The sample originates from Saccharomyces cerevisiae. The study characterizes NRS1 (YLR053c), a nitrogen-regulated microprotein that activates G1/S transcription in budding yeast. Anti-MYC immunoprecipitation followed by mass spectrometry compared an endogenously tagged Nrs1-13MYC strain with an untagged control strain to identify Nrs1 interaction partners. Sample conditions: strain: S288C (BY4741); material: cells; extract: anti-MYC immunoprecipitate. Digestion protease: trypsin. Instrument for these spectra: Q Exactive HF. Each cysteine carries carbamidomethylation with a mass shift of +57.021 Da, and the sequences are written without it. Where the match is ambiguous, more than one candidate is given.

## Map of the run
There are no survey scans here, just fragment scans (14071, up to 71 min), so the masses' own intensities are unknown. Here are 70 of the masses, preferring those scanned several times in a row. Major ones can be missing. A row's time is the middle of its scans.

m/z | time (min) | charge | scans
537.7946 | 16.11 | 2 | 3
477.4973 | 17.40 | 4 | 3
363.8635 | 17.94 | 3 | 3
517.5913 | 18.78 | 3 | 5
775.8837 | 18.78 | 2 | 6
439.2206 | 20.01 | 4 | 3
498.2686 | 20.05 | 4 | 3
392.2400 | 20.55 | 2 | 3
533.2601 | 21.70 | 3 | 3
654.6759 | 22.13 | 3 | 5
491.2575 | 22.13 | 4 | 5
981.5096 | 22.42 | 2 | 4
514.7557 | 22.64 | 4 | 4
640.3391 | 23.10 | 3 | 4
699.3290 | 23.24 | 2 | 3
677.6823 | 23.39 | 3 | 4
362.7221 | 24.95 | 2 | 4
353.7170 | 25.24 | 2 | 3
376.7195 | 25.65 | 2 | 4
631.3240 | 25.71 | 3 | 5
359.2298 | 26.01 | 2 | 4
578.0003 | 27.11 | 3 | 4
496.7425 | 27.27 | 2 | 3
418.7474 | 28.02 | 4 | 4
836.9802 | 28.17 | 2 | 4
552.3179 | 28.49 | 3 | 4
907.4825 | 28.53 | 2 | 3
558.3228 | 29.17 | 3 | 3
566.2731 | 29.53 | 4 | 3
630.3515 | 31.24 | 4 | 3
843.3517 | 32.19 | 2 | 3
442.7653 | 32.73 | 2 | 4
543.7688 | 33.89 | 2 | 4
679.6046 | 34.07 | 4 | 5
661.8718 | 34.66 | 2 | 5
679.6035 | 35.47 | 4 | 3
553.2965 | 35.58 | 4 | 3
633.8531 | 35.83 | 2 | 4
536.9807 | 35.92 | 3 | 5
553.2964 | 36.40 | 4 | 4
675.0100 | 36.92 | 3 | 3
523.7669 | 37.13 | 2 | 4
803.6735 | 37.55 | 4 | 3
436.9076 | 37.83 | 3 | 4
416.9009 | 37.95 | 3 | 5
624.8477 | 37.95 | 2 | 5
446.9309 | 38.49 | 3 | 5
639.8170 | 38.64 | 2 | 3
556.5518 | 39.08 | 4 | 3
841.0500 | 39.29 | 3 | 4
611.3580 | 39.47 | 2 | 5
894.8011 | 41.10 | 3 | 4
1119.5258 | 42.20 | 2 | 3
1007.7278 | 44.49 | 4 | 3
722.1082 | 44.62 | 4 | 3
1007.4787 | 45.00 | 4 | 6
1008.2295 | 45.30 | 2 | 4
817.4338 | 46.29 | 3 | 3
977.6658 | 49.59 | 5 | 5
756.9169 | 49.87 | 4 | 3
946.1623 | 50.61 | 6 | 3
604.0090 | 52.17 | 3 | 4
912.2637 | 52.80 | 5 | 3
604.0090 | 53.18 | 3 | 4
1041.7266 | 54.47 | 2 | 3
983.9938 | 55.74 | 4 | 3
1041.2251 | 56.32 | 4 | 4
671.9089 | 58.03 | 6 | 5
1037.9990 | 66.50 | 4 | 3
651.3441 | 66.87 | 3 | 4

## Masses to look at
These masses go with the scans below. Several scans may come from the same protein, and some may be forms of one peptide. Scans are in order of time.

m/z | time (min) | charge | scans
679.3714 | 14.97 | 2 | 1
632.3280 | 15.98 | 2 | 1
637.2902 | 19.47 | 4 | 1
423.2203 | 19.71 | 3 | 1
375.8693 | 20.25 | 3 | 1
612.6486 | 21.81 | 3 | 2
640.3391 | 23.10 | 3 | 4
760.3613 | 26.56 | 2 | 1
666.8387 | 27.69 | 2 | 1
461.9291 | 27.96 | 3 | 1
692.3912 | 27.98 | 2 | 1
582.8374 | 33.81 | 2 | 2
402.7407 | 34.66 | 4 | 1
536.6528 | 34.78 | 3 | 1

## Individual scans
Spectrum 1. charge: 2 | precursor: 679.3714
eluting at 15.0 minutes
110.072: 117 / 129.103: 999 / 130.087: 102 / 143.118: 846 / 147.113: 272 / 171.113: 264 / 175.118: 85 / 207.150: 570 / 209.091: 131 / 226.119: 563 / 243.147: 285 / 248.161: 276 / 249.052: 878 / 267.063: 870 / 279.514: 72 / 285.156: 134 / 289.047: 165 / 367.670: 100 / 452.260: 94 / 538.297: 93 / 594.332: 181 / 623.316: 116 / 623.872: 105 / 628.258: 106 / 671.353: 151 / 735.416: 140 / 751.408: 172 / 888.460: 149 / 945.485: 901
Interpreted peaks: immonium H (110.072), y1-H2O (129.103), y1-NH3 (130.087), a2 (143.118), y1 (147.113), b2 (171.113), int. NK (243.147), y2 (248.161), b3 (285.156), b5-H2O (452.260), y5 (623.316), b7 (735.416), y6 (751.408), y7 (888.460), y8 (945.485)
Best hit: GINKGHKFNNTK [99%]

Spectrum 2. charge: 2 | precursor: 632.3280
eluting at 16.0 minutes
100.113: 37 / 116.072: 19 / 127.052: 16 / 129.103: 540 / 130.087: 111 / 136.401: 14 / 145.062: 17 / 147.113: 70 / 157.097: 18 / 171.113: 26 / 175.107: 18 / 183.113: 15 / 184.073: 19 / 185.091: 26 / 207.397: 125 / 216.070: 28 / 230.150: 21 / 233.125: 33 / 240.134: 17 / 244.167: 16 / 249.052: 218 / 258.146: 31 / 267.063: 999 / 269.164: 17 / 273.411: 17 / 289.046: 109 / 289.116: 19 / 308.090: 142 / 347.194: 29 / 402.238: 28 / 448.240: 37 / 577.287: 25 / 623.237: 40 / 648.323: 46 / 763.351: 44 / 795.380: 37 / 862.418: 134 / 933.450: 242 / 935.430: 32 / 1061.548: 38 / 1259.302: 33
Interpreted peaks: y1-H2O (129.103), y1-NH3 (130.087), y1 (147.113), a2 (175.107), b2-H2O (185.091), y2-H2O (258.146), y3 (347.194), b4 (402.238), y4 (448.240), y5 (577.287), y6 (648.323), y7 (763.351), y8 (862.418), y9 (933.450), y10 (1061.548)
Best hit: TTKAVDAETAEK [99%]

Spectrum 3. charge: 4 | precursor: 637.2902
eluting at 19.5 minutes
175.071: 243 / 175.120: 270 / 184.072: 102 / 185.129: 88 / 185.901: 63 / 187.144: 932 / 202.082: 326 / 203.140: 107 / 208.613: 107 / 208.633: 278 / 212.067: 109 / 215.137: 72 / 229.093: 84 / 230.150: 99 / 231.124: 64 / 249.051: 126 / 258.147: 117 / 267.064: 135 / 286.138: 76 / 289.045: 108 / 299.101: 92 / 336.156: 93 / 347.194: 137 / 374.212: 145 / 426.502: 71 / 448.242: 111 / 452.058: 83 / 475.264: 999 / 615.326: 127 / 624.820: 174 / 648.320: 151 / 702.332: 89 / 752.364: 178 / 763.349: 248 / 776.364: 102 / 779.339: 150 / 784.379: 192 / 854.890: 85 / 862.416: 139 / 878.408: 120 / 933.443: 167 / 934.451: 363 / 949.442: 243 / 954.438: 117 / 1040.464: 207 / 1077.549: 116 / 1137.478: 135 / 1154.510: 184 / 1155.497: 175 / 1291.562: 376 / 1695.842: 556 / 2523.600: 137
Interpreted peaks: b2 (175.071), y1 (175.120), y3 (374.212), y4 (475.264), y6 (752.364), y15^2 (854.890), y9 (1040.464), y10-NH3 (1137.478), y10 (1154.510), y11 (1291.562)
Best hit: SSNNSNSFTSTKHNSSNNYTQAR [90%]

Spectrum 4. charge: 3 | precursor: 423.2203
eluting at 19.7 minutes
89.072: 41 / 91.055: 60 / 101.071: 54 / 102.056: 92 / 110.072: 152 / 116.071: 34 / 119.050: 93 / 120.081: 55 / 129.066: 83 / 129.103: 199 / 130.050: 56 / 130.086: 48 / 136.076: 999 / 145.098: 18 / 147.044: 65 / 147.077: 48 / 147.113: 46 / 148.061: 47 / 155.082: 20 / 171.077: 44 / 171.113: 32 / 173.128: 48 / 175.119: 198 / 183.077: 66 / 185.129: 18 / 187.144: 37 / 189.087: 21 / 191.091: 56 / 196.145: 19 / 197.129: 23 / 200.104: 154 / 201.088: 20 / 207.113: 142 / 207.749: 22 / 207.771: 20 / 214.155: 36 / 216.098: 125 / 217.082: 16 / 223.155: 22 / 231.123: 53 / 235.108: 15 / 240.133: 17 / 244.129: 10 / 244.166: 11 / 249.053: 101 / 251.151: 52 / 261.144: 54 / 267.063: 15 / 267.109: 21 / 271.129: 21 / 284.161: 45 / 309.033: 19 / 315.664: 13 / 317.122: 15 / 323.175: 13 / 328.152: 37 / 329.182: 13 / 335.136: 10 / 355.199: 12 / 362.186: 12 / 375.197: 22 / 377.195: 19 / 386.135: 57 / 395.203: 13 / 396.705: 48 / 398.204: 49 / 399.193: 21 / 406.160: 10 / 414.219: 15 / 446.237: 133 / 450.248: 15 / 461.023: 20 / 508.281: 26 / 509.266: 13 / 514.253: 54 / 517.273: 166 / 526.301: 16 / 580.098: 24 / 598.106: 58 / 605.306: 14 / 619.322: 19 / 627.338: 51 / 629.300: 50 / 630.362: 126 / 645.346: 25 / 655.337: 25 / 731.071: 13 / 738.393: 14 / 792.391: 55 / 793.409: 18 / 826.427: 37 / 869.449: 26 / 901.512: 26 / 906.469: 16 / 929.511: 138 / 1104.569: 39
Interpreted peaks: immonium Q (101.071), immonium E (102.056), immonium H (110.072), y1-H2O (130.050), immonium Y (136.076), y1 (148.061), a2 (207.113), b2 (235.108), y2 (261.144), int. HEK-H2O (377.195), int. HEK (395.203), y6^2 (396.705), y3 (398.204), int. AQIH (450.248), y4-H2O (508.281), y4-NH3 (509.266), y8^2 (517.273), y4 (526.301), y5 (655.337), y6 (792.391), y9 (1104.569)
Best hit: YAQIHEKHIE [99%]

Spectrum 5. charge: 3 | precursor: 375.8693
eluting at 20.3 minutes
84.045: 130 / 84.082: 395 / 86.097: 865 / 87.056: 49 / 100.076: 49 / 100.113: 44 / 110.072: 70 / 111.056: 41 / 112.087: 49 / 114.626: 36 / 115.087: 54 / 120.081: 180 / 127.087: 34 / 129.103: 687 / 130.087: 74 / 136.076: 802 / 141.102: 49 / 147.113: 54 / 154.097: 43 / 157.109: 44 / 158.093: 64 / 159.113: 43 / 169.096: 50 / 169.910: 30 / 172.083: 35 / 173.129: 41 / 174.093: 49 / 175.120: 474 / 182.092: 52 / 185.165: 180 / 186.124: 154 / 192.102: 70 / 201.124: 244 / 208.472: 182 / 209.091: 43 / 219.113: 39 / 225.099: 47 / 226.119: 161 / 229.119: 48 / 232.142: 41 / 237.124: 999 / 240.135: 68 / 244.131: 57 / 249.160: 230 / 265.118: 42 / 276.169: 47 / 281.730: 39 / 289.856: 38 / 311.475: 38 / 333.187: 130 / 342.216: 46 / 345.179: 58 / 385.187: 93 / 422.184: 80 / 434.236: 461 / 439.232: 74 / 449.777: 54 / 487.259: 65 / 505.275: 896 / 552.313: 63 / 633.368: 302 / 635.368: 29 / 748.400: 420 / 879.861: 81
Interpreted peaks: immonium K-NH3 (84.082), immonium L/I (86.097), immonium R-NH3 (112.087), immonium Y (136.076), y1-H2O (157.109), y1-NH3 (158.093), y1 (175.120), int. ID-CO (201.124), int. ID (229.119), a2 (237.124), y5-H2O^2 (244.131), b2 (265.118), y2 (276.169), y3 (333.187), y4 (434.236), y5-H2O (487.259), y5 (505.275), y6 (633.368), y7 (748.400)
Best hit: TYIDKATGTR [99%]

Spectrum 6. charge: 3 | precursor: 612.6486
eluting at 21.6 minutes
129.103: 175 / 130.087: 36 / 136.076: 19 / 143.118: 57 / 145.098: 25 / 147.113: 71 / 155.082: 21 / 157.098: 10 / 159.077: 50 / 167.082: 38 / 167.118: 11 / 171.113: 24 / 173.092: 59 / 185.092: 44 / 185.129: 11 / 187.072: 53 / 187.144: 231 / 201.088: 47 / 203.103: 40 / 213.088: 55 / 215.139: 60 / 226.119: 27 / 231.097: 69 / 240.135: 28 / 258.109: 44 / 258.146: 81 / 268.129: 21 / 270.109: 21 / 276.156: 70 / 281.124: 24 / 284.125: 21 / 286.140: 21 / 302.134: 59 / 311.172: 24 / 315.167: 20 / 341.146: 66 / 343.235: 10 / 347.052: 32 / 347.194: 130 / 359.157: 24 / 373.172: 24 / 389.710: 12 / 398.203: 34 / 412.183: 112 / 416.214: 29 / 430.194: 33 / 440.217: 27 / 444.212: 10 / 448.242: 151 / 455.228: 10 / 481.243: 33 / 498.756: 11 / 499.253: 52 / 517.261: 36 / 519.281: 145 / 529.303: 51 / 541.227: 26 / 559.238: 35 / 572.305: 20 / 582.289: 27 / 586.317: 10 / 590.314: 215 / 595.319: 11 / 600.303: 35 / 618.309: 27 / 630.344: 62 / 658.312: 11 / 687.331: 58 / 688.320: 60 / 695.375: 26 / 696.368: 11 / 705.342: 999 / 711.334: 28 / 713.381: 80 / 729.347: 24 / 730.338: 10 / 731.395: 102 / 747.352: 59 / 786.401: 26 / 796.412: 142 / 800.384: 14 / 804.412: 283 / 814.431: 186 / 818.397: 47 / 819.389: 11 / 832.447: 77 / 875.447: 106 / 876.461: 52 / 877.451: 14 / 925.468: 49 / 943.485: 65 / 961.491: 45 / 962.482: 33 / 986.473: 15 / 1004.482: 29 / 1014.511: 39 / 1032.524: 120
Interpreted peaks: y1-H2O (129.103), y1-NH3 (130.087), int. AV-CO (143.118), int. AT-CO (145.098), y1 (147.113), int. AT-H2O (155.082), int. GE-CO (159.077), int. AV (171.113), int. AT (173.092), int. TT-H2O (185.092), int. GE (187.072), a2 (187.144), int. EA (201.088), int. TT (203.103), int. ET-H2O (213.088), b2 (215.139), int. ET (231.097), int. DAA (258.109), y2-H2O (258.146), y2 (276.156), int. TEA-H2O (284.125), int. AVD (286.140), int. TEA (302.134), int. KGE (315.167), b3 (343.235), y3 (347.194), int. DAAT (359.157), int. ATAE (373.172), int. KGET (416.214), y4 (448.242), b9^2 (481.243), y5 (519.281), b5 (529.303), y6-H2O (572.305), y6 (590.314), b6 (630.344), y7-H2O (687.331), y7-NH3 (688.320), y7 (705.342), b7-H2O (713.381), b7 (731.395), y15^2 (747.352), y8-H2O (786.401), y8 (804.412), b8-H2O (814.431), b8 (832.447), y9 (875.447), b9-H2O (943.485), b9 (961.491), y10-H2O (986.473), y10 (1004.482), b10-H2O (1014.511), b10 (1032.524)
Best hit: TLKGETTTEAVDAATAEK [99%]

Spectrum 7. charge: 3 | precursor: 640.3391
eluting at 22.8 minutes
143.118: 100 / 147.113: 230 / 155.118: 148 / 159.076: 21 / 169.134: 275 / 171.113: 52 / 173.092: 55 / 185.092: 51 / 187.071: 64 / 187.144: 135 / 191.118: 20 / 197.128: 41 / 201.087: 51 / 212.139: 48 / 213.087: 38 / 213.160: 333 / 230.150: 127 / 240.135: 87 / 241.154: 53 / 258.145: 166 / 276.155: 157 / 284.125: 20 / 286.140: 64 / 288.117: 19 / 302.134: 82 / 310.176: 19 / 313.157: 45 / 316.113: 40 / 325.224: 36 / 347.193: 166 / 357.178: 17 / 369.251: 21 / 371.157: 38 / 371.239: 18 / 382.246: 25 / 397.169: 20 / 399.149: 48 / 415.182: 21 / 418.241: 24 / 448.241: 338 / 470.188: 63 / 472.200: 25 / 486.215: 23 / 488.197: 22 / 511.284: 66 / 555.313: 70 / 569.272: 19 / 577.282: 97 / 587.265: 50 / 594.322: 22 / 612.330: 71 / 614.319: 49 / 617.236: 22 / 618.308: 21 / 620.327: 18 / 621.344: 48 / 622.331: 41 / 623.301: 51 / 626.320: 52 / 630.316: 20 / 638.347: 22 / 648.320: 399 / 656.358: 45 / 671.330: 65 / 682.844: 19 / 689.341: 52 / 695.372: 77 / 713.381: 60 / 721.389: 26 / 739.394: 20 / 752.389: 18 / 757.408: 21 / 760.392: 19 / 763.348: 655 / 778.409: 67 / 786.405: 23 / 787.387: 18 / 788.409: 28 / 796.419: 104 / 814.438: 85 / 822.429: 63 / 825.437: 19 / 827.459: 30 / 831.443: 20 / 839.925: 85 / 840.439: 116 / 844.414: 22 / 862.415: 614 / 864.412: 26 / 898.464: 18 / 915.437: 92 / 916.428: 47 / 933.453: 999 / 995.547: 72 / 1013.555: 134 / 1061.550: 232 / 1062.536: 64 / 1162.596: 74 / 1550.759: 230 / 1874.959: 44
Compared with scan 2, this peptide measures about 655.35 Da heavier. Recurring here: that scan's y3, y4, y5, y6, y7, y8, y9 and y10.
Interpreted peaks: int. AV-CO (143.118), y1 (147.113), int. GE-CO (159.076), int. AV (171.113), int. TA (173.092), int. GE (187.071), int. AE (201.087), int. TK-H2O (212.139), a2 (213.160), int. TK (230.150), b2 (241.154), y2-H2O (258.145), y2 (276.155), int. AET-H2O (284.125), int. AVD (286.140), int. GET (288.117), int. AET (302.134), int. DAE (316.113), y3 (347.193), int. AVDA (357.178), b3 (369.251), int. VDAE (415.182), y4 (448.241), b5 (555.313), y5 (577.282), y6-H2O (630.316), b6-H2O (638.347), y6 (648.320), b6 (656.358), y13^2 (682.844), b7-H2O (739.394), b7 (757.408), y7 (763.348), b16^2 (822.429), y16^2 (839.925), b8-H2O (840.439), y8-H2O (844.414), y8 (862.415), y9-H2O (915.437), y9-NH3 (916.428), y9 (933.453), y10 (1061.550), y11 (1162.596), y15 (1550.759)
Best hit: (+26)-TLKGETTTKAVDAETAEK [85%]

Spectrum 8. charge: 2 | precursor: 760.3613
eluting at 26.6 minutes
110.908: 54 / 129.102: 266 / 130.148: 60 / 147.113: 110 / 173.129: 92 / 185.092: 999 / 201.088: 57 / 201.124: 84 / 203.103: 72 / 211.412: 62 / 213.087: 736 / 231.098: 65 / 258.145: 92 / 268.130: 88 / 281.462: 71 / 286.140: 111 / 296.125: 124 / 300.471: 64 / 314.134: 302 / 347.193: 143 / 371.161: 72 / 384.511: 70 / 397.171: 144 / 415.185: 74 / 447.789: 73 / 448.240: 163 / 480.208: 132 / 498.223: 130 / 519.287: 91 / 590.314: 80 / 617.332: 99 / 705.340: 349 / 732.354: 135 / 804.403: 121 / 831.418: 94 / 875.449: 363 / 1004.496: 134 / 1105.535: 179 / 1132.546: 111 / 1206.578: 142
Relative to scan 6, the neutral mass is about 316.22 Da lighter. Recurring here: that scan's y1, y3, y4, y6, y7, y8, y9 and y10. Moved by the same mass: that scan's b5 to 213.087 (b2 here), b6 to 314.134 (b3 here), b7 to 415.185 (b4 here).
Interpreted peaks: y1-H2O (129.102), y1 (147.113), a2 (185.092), int. EA (201.088), int. TT (203.103), b2 (213.087), int. ET (231.098), y2-H2O (258.145), a3 (286.140), b3-H2O (296.125), b3 (314.134), y3 (347.193), b4-H2O (397.171), b4 (415.185), y4 (448.240), b5-H2O (498.223), y6 (590.314), y7 (705.340), y8 (804.403), y9 (875.449), y10 (1004.496), y11 (1105.535), y12 (1206.578)
Best hit: (+26)-GETTTEAVDAATAEK [85%]

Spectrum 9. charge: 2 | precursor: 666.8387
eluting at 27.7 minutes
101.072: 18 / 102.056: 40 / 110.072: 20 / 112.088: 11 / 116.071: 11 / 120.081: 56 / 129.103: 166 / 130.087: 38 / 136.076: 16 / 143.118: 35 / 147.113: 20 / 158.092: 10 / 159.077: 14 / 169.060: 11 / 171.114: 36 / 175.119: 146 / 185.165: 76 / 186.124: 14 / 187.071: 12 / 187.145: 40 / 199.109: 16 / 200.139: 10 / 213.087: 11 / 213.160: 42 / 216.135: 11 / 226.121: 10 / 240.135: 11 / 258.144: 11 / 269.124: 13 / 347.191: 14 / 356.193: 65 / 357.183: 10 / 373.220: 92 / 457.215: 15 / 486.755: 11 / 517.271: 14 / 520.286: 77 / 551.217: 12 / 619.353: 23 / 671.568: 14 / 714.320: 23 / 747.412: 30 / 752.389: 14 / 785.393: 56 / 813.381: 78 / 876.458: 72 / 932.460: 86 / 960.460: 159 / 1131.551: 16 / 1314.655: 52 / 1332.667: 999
Interpreted peaks: immonium Q (101.072), a1 (102.056), immonium R-NH3 (112.088), immonium F (120.081), y1-NH3 (158.092), a2 (159.077), b2-H2O (169.060), y1 (175.119), b2 (187.071), y3-NH3 (356.193), y3 (373.220), b4 (457.215), y4 (520.286), y5 (619.353), b6 (714.320), y6 (747.412), a7 (785.393), b7 (813.381), y7 (876.458), a8 (932.460), b8 (960.460), precursor (1332.667)
Best hit: (ac)-SGNREQVFPTR [99%]

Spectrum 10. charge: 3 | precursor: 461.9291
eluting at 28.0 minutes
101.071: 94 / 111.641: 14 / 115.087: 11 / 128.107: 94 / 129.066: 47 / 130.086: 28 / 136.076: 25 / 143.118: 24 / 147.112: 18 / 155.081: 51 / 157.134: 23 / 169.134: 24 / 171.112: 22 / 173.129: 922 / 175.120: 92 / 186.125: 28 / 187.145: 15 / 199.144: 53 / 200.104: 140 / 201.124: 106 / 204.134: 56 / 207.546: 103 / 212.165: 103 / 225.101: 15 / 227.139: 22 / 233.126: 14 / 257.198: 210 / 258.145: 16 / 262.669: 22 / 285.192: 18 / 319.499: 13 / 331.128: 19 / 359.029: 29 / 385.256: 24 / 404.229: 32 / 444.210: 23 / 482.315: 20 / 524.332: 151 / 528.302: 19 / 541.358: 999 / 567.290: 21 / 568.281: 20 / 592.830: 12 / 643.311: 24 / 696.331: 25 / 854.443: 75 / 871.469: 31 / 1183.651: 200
Interpreted peaks: int. GA-CO (101.071), int. GA (129.066), a2 (173.129), y1 (175.120), int. GAA (200.104), b2 (201.124), b3 (258.145), y4-NH3^2 (262.669), int. LTND (444.210), y4-NH3 (524.332), y9^2 (528.302), y4 (541.358), y7-NH3 (854.443), y7 (871.469), y11 (1183.651)
Best hit: TVGAALTNDPRIR [95%]

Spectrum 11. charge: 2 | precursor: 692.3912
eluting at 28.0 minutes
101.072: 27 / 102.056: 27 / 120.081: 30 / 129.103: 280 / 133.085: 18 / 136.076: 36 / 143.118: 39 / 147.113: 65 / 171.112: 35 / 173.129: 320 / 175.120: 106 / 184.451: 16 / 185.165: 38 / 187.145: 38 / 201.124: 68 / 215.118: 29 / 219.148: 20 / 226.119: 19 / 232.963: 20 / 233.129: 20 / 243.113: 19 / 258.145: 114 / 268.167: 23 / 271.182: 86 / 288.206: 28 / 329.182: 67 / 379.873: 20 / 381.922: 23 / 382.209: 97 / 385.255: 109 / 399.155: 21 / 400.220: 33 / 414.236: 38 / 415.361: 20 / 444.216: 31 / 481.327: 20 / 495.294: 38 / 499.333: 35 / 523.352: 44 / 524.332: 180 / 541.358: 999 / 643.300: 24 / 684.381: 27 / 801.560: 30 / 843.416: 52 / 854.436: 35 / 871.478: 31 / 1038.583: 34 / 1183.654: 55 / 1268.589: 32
The same neutral mass as scan 10, in a different charge state and at about the same time. The peaks in common include that scan's b2, b3, y1, y4, y7 and y11.
Interpreted peaks: a2 (173.129), y1 (175.120), b2 (201.124), b3 (258.145), y2 (288.206), b4 (329.182), b5-H2O (382.209), b5 (400.220), b6-H2O (495.294), y4-NH3 (524.332), y4 (541.358), b9 (843.416), y7 (871.478), y11 (1183.654)
Best hit: TVGAALTNDPRIR [99%]

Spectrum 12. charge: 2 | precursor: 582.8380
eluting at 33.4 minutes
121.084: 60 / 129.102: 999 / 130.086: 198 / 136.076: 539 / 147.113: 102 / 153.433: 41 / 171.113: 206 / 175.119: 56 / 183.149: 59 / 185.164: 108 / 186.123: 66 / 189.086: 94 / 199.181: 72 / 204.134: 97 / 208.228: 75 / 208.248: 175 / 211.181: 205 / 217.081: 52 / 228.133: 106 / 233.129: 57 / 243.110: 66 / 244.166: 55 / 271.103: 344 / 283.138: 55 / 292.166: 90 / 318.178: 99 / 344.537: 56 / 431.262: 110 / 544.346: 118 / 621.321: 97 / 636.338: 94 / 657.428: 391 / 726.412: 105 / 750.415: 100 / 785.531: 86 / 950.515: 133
Interpreted peaks: y1-H2O (129.102), y1-NH3 (130.086), immonium Y (136.076), y1 (147.113), y2-H2O (186.123), a2 (189.086), y2 (204.134), b2 (217.081), y3 (318.178), y4 (431.262), y5 (544.346), b5 (621.321), y6 (657.428), y7 (785.531)
Best hit: DTYKLILNGK [99%]

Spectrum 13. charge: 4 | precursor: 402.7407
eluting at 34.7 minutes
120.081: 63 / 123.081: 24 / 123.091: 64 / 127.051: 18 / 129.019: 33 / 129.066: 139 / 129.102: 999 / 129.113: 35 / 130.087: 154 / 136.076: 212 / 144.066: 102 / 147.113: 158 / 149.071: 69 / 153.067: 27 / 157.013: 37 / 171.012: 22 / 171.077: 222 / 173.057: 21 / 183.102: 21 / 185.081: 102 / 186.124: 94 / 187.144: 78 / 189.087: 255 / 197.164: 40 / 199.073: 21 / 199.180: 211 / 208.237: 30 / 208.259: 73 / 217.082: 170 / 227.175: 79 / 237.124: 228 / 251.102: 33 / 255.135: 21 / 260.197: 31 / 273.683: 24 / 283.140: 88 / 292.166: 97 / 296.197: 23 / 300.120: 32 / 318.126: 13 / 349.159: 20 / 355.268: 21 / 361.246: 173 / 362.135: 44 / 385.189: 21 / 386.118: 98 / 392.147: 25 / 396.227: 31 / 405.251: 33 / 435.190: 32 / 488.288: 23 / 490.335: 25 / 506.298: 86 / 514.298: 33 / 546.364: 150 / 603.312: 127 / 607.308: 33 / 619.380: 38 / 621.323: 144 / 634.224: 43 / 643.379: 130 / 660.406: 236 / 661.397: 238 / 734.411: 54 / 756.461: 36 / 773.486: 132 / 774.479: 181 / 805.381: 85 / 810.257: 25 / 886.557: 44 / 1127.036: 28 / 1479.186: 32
Interpreted peaks: y1-H2O (129.102), y1-NH3 (130.087), immonium Y (136.076), y1 (147.113), a2 (189.087), b2-H2O (199.073), b2 (217.082), y2 (260.197), y5^2 (273.683), y8^3 (296.197), b3-H2O (300.120), b3 (318.126), int. KLI (355.268), y3 (361.246), int. YKL (405.251), int. TYKL (506.298), y5 (546.364), y6-NH3 (643.379), y6 (660.406), y7-NH3 (756.461), y7 (773.486), y8 (886.557)
Best hit: TDTYKLILNGKTLK [99%]

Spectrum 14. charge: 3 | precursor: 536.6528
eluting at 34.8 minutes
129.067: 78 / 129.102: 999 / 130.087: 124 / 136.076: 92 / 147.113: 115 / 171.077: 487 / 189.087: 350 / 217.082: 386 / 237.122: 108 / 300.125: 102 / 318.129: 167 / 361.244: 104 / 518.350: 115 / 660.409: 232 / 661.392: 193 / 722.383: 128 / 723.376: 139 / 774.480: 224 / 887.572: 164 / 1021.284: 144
Same neutral mass as scan 13, in a different charge state and at about the same time. The peaks in common include scan 13's b2, b3, y1, y3 and y6.
Interpreted peaks: y1-H2O (129.102), y1-NH3 (130.087), immonium Y (136.076), y1 (147.113), a2 (189.087), b2 (217.082), b3-H2O (300.125), b3 (318.129), y3 (361.244), y6 (660.409), b6 (722.383)
Best hit: TDTYKLILNGKTLK [90%]

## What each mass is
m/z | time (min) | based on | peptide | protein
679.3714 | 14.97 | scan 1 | GINKGHKFNNTK | RPL15A (or a close relative)
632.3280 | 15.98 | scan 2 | TTKAVDAETAEK | spg of Streptococcus sp., a contaminant
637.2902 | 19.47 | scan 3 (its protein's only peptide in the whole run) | SSNNSNSFTSTKHNSSNNYTQAR | DEF1 (rests on one peptide)
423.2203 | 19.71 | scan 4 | YAQIHEKHIE | ASN1
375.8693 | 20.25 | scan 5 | TYIDKATGTR | LYS12
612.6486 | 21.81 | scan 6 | TLKGETTTEAVDAATAEK | spg of Streptococcus sp., a contaminant
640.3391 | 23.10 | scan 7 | (+26)-TLKGETTTKAVDAETAEK | spg of Streptococcus sp., a contaminant
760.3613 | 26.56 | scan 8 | (+26)-GETTTEAVDAATAEK | spg of Streptococcus sp., a contaminant
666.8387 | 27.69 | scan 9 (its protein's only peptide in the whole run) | (ac)-SGNREQVFPTR | VMA8 (rests on one peptide)
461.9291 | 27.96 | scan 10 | TVGAALTNDPRIR | ALD6
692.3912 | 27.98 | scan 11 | TVGAALTNDPRIR | ALD6
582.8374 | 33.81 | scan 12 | DTYKLILNGK | spg of Streptococcus sp., a contaminant
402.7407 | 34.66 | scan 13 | TDTYKLILNGKTLK | spg of Streptococcus sp., a contaminant
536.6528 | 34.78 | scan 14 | TDTYKLILNGKTLK | spg of Streptococcus sp., a contaminant

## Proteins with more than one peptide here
- Scans 2, 6, 7, 8, 12, 13 and 14: 6 peptides of Immunoglobulin G-binding protein G (spg, P06654, Streptococcus sp.), a common contaminant. These scans cover residues 226-254 and 307-324 of its 448 residues.